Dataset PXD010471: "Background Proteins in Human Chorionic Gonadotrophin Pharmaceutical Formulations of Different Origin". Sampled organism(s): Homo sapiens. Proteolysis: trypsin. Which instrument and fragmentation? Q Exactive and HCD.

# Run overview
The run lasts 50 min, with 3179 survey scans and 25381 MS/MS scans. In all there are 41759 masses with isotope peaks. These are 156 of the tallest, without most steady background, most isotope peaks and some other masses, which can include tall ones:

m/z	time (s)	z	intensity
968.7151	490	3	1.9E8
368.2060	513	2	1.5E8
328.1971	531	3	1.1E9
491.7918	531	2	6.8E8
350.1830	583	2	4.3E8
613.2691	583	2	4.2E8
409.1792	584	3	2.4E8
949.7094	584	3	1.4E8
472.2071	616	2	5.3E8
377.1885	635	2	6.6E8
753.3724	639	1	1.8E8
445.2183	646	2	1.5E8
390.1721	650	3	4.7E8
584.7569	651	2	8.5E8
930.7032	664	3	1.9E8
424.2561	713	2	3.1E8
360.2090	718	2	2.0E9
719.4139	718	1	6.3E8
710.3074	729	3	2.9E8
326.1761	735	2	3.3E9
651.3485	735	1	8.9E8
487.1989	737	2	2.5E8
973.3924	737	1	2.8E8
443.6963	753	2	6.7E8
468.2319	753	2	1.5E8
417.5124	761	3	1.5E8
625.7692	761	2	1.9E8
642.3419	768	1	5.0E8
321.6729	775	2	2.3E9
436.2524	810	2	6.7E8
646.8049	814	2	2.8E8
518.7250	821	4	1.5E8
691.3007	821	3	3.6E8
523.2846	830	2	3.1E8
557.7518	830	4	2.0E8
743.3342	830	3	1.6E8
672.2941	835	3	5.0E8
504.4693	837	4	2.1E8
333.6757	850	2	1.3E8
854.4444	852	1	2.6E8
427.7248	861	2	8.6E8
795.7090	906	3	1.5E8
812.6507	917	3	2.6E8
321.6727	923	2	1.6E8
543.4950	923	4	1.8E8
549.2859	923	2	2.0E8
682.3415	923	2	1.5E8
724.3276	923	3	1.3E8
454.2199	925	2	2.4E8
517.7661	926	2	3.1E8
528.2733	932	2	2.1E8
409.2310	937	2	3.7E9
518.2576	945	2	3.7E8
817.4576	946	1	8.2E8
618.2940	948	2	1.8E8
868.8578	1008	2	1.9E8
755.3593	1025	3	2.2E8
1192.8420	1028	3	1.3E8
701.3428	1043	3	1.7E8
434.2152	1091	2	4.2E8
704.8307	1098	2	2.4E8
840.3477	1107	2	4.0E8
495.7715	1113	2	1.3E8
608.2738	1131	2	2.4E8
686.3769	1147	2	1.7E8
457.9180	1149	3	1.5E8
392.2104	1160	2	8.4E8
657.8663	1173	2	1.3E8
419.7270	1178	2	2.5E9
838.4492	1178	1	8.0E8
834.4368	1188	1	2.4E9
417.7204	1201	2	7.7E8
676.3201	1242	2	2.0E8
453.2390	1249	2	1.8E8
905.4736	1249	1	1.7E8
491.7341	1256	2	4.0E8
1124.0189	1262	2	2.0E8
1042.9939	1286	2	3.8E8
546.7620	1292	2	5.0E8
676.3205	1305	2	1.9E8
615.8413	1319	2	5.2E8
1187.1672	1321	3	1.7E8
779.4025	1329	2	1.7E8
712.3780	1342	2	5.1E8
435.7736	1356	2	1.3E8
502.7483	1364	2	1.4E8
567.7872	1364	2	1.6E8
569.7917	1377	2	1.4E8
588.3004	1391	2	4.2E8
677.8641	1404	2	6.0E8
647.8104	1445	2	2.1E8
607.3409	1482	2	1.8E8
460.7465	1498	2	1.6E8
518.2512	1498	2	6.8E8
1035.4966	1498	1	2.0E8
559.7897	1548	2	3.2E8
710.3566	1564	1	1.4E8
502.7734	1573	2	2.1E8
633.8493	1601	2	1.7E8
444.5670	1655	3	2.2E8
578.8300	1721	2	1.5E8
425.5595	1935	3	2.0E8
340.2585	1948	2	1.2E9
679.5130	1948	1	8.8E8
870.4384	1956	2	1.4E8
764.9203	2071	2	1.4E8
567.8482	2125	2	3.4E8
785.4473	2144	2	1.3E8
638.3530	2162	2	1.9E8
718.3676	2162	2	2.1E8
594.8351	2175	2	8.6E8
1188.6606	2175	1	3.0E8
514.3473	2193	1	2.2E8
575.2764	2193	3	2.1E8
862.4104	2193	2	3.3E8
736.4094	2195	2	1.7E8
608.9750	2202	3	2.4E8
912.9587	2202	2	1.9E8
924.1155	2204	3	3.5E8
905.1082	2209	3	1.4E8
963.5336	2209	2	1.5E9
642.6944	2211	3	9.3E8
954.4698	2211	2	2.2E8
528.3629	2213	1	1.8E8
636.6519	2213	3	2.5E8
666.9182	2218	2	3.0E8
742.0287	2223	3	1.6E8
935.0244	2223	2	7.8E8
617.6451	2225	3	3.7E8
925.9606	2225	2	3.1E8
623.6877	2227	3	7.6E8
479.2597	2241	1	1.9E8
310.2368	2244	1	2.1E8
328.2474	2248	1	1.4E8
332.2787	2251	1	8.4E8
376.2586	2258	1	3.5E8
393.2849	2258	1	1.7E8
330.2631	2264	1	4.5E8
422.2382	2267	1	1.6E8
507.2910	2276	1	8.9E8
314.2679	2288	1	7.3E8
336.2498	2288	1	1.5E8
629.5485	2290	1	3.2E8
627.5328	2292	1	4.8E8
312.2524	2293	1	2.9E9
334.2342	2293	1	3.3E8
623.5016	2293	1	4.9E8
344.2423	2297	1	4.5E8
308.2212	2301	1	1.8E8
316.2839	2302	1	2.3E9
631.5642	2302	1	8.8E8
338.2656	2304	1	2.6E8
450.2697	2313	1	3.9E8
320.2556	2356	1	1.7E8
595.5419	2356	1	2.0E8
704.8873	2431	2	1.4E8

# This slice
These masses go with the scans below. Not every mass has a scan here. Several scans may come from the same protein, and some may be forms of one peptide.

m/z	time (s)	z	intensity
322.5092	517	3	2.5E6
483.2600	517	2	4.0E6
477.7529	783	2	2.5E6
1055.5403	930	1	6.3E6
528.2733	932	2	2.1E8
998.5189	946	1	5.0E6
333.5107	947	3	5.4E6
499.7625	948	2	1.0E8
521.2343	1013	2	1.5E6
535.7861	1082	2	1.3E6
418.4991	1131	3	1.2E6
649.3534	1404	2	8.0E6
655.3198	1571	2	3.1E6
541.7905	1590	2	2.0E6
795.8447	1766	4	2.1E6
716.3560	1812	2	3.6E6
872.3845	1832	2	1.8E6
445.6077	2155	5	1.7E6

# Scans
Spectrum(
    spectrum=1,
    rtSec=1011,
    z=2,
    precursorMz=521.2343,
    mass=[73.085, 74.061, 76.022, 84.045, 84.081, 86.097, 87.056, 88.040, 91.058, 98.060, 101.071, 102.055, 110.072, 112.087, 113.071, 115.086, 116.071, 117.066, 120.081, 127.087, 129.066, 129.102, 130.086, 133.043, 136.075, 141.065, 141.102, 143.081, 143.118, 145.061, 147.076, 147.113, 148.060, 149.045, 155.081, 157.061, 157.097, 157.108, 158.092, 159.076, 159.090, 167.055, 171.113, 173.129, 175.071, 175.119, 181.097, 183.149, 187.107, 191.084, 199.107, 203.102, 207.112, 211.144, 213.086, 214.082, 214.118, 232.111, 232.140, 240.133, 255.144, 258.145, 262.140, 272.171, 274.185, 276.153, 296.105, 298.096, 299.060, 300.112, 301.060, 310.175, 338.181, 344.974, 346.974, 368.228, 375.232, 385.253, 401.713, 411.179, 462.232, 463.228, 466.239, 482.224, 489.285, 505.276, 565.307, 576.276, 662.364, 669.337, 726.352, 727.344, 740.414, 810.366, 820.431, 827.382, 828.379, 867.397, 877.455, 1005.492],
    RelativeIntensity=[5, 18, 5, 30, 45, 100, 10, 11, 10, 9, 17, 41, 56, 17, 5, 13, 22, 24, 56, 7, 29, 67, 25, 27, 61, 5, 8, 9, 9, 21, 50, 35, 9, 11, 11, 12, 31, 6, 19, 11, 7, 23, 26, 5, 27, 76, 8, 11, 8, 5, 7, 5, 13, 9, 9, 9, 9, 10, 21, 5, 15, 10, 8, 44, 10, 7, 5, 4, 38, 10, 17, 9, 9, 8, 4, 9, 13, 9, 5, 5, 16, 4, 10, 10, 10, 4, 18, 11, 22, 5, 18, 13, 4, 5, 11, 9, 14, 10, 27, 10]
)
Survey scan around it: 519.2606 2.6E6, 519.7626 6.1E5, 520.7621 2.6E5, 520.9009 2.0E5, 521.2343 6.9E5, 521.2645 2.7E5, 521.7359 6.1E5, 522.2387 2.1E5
Possible identities:
1. SSGSFNWEK (strong, 90%)
Peak labels: 84.045 = imm E-H2O, 84.081 = imm K-NH3, 87.056 = imm N, 102.055 = imm E, 120.081 = imm F, 129.102 = y1-H2O, 130.086 = y1-NH3, 147.076 = a2, 147.113 = y1, 157.061 = b2-H2O, 159.090 = imm W, 175.071 = b2, 214.082 = b3-H2O, 258.145 = y2-H2O, 276.153 = y2, 462.232 = y3, 576.276 = y4, 810.366 = y6, 867.397 = y7

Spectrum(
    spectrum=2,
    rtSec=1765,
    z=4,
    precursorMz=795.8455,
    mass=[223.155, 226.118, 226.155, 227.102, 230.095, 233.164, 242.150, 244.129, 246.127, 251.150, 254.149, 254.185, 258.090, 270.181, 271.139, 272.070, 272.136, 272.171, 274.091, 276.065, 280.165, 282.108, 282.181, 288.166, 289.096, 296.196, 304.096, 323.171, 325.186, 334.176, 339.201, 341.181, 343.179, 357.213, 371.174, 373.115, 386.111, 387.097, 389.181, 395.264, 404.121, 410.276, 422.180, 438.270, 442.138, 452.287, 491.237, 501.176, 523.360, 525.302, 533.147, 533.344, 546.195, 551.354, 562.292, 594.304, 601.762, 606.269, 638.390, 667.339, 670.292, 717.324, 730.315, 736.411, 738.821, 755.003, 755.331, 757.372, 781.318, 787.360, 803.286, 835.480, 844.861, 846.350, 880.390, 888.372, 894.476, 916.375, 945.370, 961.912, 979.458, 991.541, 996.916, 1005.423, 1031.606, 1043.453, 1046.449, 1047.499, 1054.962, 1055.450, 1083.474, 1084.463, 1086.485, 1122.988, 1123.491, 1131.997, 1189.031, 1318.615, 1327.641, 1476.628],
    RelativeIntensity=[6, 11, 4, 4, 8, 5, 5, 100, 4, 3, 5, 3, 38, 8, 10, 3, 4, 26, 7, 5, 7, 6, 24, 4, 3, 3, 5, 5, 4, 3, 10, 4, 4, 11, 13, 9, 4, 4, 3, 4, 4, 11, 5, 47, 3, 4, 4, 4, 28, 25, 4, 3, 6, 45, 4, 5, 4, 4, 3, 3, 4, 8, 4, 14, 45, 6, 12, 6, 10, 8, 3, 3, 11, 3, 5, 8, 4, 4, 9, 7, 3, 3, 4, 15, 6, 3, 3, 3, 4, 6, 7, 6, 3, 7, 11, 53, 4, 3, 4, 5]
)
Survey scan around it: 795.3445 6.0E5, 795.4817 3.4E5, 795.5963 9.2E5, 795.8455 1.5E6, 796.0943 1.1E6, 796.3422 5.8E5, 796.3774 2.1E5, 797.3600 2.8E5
Possible identities:
1. AAQC[Carbamidomethyl]DPC[Carbamidomethyl]IPGVSFSPDHHTRPHC[Carbamidomethyl]ESC[Carbamidomethyl]R via the M+2 peak (very strong, 99%)
Peak labels: 226.118 = GVS-H2O internal, 244.129 = GVS internal, 254.149 = PGV internal, 271.139 = b3, 334.176 = VSF internal, 341.181 = PGVS internal, 371.174 = PC[Carbamidomethyl]I internal, 373.115 = C[Carbamidomethyl]DP internal, 404.121 = QC[Carbamidomethyl]D internal, 422.180 = y3, 501.176 = QC[Carbamidomethyl]DP internal, 533.147 = C[Carbamidomethyl]DPC[Carbamidomethyl] internal, 546.195 = b5, 601.762 = y9^2, 670.292 = y10^2, 730.315 = y11-NH3^2, 738.821 = y11^2, 755.003 = y19^3, 803.286 = b7, 844.861 = y13^2, 888.372 = y14^2, 916.375 = b8, 945.370 = y7, 961.912 = y15^2, 996.916 = y16-NH3^2, 1005.423 = y16^2, 1046.449 = y17-NH3^2, 1054.962 = y17^2, 1083.474 = y18^2, 1122.988 = y19-H2O^2, 1123.491 = y19-NH3^2, 1131.997 = y19^2, 1476.628 = y11

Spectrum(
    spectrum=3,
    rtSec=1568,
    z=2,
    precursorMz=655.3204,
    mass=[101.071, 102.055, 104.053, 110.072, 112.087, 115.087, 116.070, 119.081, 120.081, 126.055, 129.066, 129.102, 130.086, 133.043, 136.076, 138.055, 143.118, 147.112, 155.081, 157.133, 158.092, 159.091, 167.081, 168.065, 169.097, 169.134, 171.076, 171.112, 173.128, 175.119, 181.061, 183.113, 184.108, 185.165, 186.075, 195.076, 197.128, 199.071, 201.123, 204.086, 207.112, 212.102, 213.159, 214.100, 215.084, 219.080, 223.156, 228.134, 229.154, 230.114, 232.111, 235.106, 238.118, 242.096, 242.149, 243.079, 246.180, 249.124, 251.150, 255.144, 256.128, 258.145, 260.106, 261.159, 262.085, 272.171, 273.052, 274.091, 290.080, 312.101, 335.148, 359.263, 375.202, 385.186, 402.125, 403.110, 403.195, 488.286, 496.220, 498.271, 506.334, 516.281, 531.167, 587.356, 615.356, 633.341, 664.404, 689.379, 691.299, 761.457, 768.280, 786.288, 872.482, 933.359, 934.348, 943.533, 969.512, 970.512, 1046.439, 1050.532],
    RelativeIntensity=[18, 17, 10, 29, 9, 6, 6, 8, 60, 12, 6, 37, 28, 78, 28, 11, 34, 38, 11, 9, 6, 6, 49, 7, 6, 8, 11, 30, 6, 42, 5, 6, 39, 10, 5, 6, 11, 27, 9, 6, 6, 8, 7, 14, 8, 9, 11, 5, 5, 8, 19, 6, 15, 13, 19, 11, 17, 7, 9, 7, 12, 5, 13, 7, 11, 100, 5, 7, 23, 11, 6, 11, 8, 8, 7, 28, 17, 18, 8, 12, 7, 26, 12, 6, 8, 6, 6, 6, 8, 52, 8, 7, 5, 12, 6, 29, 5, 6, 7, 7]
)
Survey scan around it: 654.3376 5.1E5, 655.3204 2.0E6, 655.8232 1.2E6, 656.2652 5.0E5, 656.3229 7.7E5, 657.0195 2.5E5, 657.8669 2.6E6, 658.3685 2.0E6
Possible identities:
1. QMC[Carbamidomethyl]EPGTFLVK (very strong, 99%)
Peak labels: 101.071 = a1, 102.055 = imm E, 104.053 = imm M, 120.081 = imm F, 129.102 = y1-H2O, 130.086 = y1-NH3, 133.043 = imm C(cam), 147.112 = y1, 229.154 = y2-NH3, 232.111 = a2, 238.118 = PGT-H2O internal, 242.096 = b2-H2O, 243.079 = b2-NH3, 246.180 = y2, 256.128 = PGT internal, 260.106 = b2, 359.263 = y3, 402.125 = b3-H2O, 403.110 = b3-NH3, 403.195 = PGTF internal, 506.334 = y4, 516.281 = PGTFL internal, 531.167 = b4-H2O, 664.404 = y6, 761.457 = y7, 786.288 = b7-H2O, 872.482 = y8-H2O, 933.359 = b8-H2O, 934.348 = b8-NH3, 1046.439 = b9-H2O, 1050.532 = y9

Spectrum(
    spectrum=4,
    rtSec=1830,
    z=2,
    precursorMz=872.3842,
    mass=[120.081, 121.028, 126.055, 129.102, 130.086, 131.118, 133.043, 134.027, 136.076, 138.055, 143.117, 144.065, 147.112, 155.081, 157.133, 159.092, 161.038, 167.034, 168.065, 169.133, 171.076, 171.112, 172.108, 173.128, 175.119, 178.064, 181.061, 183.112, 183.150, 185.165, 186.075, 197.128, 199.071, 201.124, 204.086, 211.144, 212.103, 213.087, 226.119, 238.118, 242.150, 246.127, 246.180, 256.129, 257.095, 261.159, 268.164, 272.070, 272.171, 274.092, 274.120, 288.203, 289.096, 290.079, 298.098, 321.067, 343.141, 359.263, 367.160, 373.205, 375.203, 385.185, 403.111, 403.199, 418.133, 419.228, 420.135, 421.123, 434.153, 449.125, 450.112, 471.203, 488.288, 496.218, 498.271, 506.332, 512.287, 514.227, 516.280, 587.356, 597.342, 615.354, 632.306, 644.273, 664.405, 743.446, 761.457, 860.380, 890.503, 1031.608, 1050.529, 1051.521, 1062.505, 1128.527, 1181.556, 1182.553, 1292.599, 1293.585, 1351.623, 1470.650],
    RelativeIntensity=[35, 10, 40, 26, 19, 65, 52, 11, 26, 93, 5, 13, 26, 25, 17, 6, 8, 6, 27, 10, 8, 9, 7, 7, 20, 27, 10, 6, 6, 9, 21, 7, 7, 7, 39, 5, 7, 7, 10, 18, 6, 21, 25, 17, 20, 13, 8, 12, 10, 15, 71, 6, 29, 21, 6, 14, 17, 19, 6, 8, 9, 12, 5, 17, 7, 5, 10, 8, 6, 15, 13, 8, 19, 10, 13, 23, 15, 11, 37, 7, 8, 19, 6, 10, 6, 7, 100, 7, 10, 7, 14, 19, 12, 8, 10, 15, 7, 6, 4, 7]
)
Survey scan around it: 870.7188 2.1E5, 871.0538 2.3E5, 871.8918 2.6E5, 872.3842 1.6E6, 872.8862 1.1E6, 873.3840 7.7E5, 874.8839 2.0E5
Possible identities:
1. LC[Carbamidomethyl]C[Carbamidomethyl]Q[Deamidated]MC[Carbamidomethyl]EPGTFLVK (weak, 50%)
Peak labels: 120.081 = imm F, 129.102 = y1-H2O, 130.086 = y1-NH3, 133.043 = imm C(cam), 147.112 = y1, 238.118 = PGT-H2O internal, 246.127 = a2, 246.180 = y2, 256.129 = PGT internal, 274.120 = b2, 359.263 = y3, 403.199 = PGTF internal, 419.228 = GTFL internal, 421.123 = C[Carbamidomethyl]Q[Deamidated]M internal, 434.153 = b3, 450.112 = C[Carbamidomethyl]C[Carbamidomethyl]Q[Deamidated] internal, 506.332 = y4, 516.280 = PGTFL internal, 664.405 = y6, 743.446 = y7-H2O, 761.457 = y7, 890.503 = y8, 1050.529 = y9, 1181.556 = y10, 1292.599 = y11-H2O, 1293.585 = y11-NH3, 1470.650 = y12

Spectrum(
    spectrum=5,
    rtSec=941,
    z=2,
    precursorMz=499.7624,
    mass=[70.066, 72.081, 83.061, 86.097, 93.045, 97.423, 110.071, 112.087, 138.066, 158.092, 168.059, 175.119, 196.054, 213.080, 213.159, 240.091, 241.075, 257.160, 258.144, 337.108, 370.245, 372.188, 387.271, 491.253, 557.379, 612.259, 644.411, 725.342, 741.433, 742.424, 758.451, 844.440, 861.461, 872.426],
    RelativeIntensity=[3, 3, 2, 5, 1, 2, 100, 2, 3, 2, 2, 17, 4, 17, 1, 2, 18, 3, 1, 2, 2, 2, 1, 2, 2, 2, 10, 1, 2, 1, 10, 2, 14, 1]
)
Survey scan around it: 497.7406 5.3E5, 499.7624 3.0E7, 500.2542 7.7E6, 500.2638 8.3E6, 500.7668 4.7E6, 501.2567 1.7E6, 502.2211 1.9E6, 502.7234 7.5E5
Possible identities:
1. HCNSGLLVR (very strong, 99%)
Peak labels: 72.081 = imm V, 86.097 = imm L/I, 110.071 = imm H, 112.087 = imm R-NH3, 158.092 = y1-NH3, 175.119 = y1, 213.080 = a2, 213.159 = LV internal, 241.075 = b2, 257.160 = y2-NH3, 258.144 = SGL internal, 337.108 = b3-H2O, 370.245 = y3-NH3, 372.188 = NSGL internal, 387.271 = y3, 491.253 = prec-NH3^2, 557.379 = y5, 612.259 = b6, 644.411 = y6, 725.342 = b7, 741.433 = y7-NH3, 758.451 = y7, 844.440 = y8-NH3, 861.461 = y8

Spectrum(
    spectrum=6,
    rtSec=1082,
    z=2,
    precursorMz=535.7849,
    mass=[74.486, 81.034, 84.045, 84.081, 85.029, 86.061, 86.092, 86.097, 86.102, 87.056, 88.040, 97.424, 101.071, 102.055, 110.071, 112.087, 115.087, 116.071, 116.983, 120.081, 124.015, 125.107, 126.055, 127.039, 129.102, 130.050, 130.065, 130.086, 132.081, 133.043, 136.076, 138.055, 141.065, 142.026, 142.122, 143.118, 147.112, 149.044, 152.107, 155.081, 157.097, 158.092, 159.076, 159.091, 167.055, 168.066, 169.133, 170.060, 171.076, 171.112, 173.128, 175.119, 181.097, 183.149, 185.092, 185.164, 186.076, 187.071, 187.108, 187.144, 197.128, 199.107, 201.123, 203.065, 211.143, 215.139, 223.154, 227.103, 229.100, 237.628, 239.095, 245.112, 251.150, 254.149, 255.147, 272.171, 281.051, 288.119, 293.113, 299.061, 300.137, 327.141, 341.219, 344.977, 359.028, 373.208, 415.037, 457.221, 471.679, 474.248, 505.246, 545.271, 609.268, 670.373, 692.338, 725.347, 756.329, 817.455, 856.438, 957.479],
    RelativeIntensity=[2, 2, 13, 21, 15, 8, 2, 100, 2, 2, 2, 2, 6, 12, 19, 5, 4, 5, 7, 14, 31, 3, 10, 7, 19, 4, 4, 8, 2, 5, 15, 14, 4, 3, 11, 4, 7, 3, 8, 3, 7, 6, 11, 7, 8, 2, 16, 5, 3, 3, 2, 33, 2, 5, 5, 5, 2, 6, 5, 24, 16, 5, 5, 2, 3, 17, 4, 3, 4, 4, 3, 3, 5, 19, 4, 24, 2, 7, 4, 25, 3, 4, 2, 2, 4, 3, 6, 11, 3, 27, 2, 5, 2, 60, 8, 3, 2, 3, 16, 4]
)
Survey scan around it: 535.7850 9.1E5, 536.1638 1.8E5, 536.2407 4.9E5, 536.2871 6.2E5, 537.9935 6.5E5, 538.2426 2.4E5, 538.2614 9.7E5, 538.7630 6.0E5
Possible identities:
1. LTGEPVPMAR (very strong, 99%)
Peak labels: 84.045 = imm E-H2O, 86.097 = imm L/I, 102.055 = imm E, 112.087 = imm R-NH3, 158.092 = y1-NH3, 175.119 = y1, 187.144 = a2, 197.128 = b2-H2O, 215.139 = b2, 254.149 = b3-H2O, 288.119 = TGE internal, 300.137 = PMA internal, 457.221 = y4-NH3, 474.248 = y4, 670.373 = y6, 856.438 = y8, 957.479 = y9

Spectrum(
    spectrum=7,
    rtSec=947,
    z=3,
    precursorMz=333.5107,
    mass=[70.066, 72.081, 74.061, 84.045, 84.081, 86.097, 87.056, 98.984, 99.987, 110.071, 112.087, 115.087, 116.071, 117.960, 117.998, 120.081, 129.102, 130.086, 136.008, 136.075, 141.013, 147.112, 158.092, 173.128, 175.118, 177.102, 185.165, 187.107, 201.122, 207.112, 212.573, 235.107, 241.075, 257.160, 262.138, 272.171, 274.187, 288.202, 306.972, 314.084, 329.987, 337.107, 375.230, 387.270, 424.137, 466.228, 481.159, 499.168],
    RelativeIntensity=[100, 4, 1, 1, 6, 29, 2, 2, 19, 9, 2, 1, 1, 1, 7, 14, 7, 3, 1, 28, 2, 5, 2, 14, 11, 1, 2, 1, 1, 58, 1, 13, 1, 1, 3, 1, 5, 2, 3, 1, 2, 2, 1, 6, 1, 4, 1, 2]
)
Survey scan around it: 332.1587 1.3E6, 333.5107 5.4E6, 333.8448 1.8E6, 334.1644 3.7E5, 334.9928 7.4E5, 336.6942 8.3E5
Same neutral mass as scan 5, in a different charge state and at about the same time. Recurring here: scan 5's b2, y1 and y3.
Possible identities:
1. HCNSGLLVR (strong, 90%)
Peak labels: 72.081 = imm V, 86.097 = imm L/I, 87.056 = imm N, 110.071 = imm H, 112.087 = imm R-NH3, 158.092 = y1-NH3, 175.118 = y1, 212.573 = b4-H2O^2, 241.075 = b2, 257.160 = y2-NH3, 274.187 = y2, 337.107 = b3-H2O, 387.270 = y3, 424.137 = b4-H2O, 481.159 = b5-H2O, 499.168 = b5

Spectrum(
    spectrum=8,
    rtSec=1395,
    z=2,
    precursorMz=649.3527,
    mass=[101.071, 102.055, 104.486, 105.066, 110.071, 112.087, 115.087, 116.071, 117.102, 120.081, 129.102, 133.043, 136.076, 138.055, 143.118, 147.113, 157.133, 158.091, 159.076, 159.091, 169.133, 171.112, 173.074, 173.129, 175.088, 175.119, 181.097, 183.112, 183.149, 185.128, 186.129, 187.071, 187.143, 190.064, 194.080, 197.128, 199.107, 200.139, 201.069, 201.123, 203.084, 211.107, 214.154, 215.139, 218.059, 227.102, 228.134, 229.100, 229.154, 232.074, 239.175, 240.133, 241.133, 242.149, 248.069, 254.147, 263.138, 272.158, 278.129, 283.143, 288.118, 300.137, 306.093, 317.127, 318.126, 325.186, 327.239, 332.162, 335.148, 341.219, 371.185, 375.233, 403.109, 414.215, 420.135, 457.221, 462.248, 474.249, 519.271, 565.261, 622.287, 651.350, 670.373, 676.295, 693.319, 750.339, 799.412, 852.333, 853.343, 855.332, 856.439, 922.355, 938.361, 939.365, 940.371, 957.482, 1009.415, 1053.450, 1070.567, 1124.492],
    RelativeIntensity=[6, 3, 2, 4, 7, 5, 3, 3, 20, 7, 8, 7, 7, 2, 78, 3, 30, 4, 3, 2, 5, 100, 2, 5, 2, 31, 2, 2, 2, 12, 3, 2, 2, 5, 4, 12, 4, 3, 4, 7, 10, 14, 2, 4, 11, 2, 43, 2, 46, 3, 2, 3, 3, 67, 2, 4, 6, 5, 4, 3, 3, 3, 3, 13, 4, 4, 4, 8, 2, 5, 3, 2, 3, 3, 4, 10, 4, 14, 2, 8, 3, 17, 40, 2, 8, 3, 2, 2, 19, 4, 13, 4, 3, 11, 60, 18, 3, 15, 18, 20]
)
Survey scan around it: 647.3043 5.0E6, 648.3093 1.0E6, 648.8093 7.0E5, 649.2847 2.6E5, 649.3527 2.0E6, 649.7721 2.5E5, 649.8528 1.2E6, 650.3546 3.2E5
Against scan 6, the neutral mass is about 227.14 Da heavier. Shared peaks include scan 6's y1, y4, y6, y8 and y9.
Possible identities:
1. VQLTGEPVPMAR (very strong, 99%)
Peak labels: 101.071 = imm Q, 102.055 = imm E, 112.087 = imm R-NH3, 158.091 = y1-NH3, 175.119 = y1, 200.139 = a2, 211.107 = b2-NH3, 228.134 = b2, 272.158 = LTG internal, 288.118 = TGE internal, 300.137 = PMA internal, 341.219 = b3, 457.221 = y4-NH3, 474.249 = y4, 670.373 = y6, 799.412 = y7, 856.439 = y8, 957.482 = y9, 1070.567 = y10

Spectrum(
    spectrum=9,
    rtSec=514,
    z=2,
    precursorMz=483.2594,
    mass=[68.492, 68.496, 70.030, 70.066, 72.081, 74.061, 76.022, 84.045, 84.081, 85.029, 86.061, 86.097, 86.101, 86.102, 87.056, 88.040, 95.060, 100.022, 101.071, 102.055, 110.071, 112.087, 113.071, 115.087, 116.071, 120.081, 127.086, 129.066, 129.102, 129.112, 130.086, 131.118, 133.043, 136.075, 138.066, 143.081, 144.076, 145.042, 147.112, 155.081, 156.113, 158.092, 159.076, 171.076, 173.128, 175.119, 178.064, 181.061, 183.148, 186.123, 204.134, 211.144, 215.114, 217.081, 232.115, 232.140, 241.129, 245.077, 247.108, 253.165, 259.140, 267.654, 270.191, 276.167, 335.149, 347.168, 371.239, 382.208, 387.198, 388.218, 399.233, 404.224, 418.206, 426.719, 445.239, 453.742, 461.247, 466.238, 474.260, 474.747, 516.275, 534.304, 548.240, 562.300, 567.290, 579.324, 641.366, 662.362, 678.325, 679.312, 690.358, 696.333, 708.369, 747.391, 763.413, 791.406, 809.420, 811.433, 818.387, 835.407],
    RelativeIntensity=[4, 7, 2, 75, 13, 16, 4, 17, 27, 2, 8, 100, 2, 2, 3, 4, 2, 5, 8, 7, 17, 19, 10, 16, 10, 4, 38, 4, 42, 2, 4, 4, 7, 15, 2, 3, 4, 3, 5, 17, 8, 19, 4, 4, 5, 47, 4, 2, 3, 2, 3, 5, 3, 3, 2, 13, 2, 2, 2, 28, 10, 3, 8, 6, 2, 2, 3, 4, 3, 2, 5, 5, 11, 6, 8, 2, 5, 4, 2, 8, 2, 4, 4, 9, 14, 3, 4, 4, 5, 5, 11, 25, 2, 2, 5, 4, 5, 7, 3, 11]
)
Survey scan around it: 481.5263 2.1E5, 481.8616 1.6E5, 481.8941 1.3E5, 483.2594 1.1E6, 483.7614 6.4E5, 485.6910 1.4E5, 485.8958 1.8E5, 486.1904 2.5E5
Possible identities:
1. LREYQTR (very strong, 99%)
Peak labels: 74.061 = imm T, 84.045 = imm E-H2O, 86.097 = imm L/I, 101.071 = imm Q, 102.055 = imm E, 112.087 = imm R-NH3, 129.112 = imm R, 136.075 = imm Y, 158.092 = y1-NH3, 175.119 = y1, 253.165 = b2-NH3, 259.140 = y2-NH3, 270.191 = b2, 276.167 = y2, 371.239 = a3, 382.208 = b3-NH3, 387.198 = y3-NH3, 399.233 = b3, 404.224 = y3, 418.206 = y6-NH3^2, 426.719 = y6^2, 474.260 = prec-H2O^2, 474.747 = prec-NH3^2, 534.304 = a4, 562.300 = b4, 567.290 = y4, 662.362 = a5, 678.325 = y5-H2O, 679.312 = y5-NH3, 690.358 = b5, 696.333 = y5, 763.413 = a6, 791.406 = b6, 835.407 = y6-NH3

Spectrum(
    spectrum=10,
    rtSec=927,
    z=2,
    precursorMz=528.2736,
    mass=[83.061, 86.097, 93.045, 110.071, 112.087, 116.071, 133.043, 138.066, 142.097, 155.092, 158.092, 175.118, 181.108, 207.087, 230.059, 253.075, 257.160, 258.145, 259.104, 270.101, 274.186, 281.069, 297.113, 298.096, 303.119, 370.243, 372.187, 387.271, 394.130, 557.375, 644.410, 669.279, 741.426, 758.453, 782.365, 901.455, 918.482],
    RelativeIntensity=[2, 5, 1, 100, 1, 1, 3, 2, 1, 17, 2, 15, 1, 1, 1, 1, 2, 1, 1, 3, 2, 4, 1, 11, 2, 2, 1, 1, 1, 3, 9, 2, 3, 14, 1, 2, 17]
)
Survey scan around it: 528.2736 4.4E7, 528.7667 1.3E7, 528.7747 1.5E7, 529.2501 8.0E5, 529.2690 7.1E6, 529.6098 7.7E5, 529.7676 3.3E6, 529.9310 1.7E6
Against scan 7, the neutral mass is about 57.02 Da heavier. Shared peaks include that scan's y1, y2 and y3. Moved by the same mass: that scan's b2 to 298.096.
Possible identities:
1. HC[Carbamidomethyl]NSGLLVR (very strong, 99%)
Peak labels: 86.097 = imm L/I, 110.071 = imm H, 112.087 = imm R-NH3, 133.043 = imm C(cam), 158.092 = y1-NH3, 175.118 = y1, 257.160 = y2-NH3, 258.145 = SGL internal, 259.104 = NSG internal, 270.101 = a2, 274.186 = y2, 298.096 = b2, 370.243 = y3-NH3, 372.187 = NSGL internal, 387.271 = y3, 394.130 = b3-H2O, 557.375 = y5, 644.410 = y6, 669.279 = b6, 741.426 = y7-NH3, 758.453 = y7, 782.365 = b7, 901.455 = y8-NH3, 918.482 = y8

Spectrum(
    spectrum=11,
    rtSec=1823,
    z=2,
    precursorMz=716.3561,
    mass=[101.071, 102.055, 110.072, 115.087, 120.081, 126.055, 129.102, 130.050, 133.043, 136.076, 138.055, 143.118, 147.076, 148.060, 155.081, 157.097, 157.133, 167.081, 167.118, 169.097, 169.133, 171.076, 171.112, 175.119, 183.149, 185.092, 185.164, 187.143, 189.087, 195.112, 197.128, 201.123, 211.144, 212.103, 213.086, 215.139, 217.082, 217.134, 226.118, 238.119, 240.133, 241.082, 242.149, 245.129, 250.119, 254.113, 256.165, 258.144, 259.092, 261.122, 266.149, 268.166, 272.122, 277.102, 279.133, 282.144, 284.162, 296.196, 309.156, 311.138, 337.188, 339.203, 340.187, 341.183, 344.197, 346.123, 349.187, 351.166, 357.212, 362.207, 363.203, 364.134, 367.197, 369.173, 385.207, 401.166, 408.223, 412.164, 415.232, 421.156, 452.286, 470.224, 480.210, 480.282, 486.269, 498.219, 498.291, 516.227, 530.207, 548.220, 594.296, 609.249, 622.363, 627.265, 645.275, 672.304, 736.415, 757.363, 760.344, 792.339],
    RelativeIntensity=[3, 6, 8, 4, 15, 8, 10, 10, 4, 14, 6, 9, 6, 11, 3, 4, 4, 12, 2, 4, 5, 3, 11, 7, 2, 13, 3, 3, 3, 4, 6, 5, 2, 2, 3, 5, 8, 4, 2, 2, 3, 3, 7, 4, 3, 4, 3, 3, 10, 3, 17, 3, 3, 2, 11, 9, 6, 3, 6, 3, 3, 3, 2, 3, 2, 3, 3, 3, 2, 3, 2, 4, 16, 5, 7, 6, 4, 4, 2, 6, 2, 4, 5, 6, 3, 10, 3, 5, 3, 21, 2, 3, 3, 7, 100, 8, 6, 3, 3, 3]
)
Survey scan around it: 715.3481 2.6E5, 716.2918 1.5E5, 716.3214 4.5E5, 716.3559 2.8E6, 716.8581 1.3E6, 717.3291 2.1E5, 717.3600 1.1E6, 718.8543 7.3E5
Possible identities:
1. AAPSVTLFPPSSEE (very strong, 99%)
Peak labels: 102.055 = imm E, 115.087 = a2, 120.081 = imm F, 130.050 = y1-H2O, 148.060 = y1, 240.133 = b3, 254.113 = PSS-H2O internal, 259.092 = y2-H2O, 266.149 = PSV-H2O internal, 272.122 = PSS internal, 277.102 = y2, 282.144 = PPS internal, 284.162 = PSV internal, 309.156 = b4-H2O, 344.197 = TLF-H2O internal, 346.123 = y3-H2O, 362.207 = TLF internal, 364.134 = y3, 369.173 = PPSS internal, 385.207 = PSVT internal, 401.166 = PSSE internal, 408.223 = b5-H2O, 498.219 = PPSSE internal, 498.291 = PSVTL internal, 530.207 = y5-H2O, 548.220 = y5, 627.265 = y6-H2O, 645.275 = y6, 792.339 = y7

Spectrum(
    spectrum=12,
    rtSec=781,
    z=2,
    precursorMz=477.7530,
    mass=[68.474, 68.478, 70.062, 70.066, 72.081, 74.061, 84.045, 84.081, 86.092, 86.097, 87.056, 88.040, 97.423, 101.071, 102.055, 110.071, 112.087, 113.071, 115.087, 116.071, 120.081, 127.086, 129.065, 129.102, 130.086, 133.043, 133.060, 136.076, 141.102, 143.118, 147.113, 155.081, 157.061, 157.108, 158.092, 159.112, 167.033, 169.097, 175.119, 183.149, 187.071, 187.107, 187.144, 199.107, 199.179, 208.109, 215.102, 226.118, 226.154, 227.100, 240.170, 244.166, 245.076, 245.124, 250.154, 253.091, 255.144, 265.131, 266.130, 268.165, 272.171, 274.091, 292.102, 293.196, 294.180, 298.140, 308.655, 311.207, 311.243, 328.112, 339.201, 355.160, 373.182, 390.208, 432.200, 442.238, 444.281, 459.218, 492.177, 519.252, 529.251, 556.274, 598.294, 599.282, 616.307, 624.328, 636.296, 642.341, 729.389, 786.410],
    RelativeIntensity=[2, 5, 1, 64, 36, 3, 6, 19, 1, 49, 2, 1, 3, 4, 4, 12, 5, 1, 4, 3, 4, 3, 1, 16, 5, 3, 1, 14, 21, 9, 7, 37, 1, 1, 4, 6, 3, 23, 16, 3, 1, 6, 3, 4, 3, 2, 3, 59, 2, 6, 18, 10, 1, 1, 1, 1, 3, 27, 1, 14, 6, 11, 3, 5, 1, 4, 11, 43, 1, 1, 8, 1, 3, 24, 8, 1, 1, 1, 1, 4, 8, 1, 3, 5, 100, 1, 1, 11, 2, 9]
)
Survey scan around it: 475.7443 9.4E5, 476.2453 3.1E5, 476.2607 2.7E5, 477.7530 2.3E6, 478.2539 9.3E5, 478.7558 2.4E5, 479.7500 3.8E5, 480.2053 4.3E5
Possible identities:
1. APGIPEAGSR (very strong, 99%)
Peak labels: 70.066 = imm P, 84.045 = imm E-H2O, 86.097 = imm L/I, 101.071 = AG-CO internal, 102.055 = imm E, 112.087 = imm R-NH3, 127.086 = PG-CO internal, 129.065 = AG internal, 141.102 = a2, 155.081 = PG internal, 157.108 = y1-H2O, 158.092 = y1-NH3, 169.097 = b2, 175.119 = y1, 208.109 = b3-H2O, 226.118 = b3, 245.124 = y2-NH3, 268.165 = PGI internal, 298.140 = PEA internal, 308.655 = y6^2, 311.207 = a4, 339.201 = b4, 355.160 = PEAG internal, 373.182 = y4-NH3, 390.208 = y4, 442.238 = y9^2, 519.252 = y5, 598.294 = y6-H2O, 599.282 = y6-NH3, 616.307 = y6, 729.389 = y7, 786.410 = y8

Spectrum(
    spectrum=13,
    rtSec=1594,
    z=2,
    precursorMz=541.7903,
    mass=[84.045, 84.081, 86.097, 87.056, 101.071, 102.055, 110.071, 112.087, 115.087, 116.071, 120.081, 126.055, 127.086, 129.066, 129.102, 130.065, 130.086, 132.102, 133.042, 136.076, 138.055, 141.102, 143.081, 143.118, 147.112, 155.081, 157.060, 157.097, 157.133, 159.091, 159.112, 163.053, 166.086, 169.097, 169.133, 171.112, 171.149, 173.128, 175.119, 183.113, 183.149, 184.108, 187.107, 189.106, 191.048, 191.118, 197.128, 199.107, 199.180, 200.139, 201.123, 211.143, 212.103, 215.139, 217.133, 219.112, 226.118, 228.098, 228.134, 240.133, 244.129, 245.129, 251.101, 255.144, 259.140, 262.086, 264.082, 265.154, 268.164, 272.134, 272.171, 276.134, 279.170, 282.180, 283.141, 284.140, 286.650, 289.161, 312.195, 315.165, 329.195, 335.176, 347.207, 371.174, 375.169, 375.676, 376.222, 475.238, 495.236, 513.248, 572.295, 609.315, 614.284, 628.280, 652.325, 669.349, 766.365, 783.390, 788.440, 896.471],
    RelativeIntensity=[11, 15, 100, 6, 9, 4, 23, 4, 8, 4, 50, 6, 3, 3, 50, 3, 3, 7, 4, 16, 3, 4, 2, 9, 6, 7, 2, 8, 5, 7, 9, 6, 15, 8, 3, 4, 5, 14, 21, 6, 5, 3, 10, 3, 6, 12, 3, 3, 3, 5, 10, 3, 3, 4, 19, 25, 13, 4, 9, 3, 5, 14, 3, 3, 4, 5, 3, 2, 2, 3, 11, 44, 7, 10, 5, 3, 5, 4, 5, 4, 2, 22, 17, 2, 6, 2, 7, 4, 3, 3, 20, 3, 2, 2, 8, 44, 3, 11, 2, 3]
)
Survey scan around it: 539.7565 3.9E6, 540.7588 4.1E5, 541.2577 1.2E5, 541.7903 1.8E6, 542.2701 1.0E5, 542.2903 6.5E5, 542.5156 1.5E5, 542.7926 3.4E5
Possible identities:
1. VSLNPPWNR (very strong, 99%)
Peak labels: 86.097 = imm L/I, 87.056 = imm N, 112.087 = imm R-NH3, 159.091 = imm W, 159.112 = a2, 169.097 = b2-H2O, 175.119 = y1, 187.107 = b2, 272.134 = y2-NH3, 282.180 = b3-H2O, 286.650 = y4^2, 289.161 = y2, 315.165 = SLN internal, 335.176 = y5^2, 475.238 = y3, 495.236 = NPPW internal, 572.295 = y4, 652.325 = y5-NH3, 669.349 = y5, 766.365 = y6-NH3, 783.390 = y6, 896.471 = y7

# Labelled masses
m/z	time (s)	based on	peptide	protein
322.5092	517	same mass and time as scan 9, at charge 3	LREYQTR	ORM1 (or a close relative)
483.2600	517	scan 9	LREYQTR	ORM1 (or a close relative)
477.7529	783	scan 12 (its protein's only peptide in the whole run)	APGIPEAGSR	SHISA6 (rests on one peptide)
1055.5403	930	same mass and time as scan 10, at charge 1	HC[Carbamidomethyl]NSGLLVR	CD27
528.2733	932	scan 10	HC[Carbamidomethyl]NSGLLVR	CD27
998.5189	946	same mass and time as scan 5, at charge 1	HCNSGLLVR	CD27
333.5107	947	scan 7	HCNSGLLVR	CD27
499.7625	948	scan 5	HCNSGLLVR	CD27
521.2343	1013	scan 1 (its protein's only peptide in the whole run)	SSGSFNWEK	OLR1 (rests on one peptide)
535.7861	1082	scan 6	LTGEPVPMAR	PVR
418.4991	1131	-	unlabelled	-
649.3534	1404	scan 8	VQLTGEPVPMAR	PVR
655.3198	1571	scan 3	QMC[Carbamidomethyl]EPGTFLVK	CD27
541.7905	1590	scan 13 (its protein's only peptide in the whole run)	VSLNPPWNR	FCER1A (rests on one peptide)
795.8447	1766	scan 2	AAQC[Carbamidomethyl]DPC[Carbamidomethyl]IPGVSFSPDHHTRPHC[Carbamidomethyl]ESC[Carbamidomethyl]R via the M+2 peak	CD27
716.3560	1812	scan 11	AAPSVTLFPPSSEE	IGLC2 (or a close relative)
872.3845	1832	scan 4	LC[Carbamidomethyl]C[Carbamidomethyl]Q[Deamidated]MC[Carbamidomethyl]EPGTFLVK (only a guess)	CD27, if the peptide is right
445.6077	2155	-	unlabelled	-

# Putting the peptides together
- Scans 2, 3, 5, 7 and 10: 3 peptides of CD27 antigen (CD27, P26842). These scans cover residues 41-51 and 59-94 of its 260 residues. Scan 4 may belong here too.
- Scans 6 and 8: 2 peptides of Poliovirus receptor (PVR, P15151). These scans cover residues 154-165 of its 417 residues.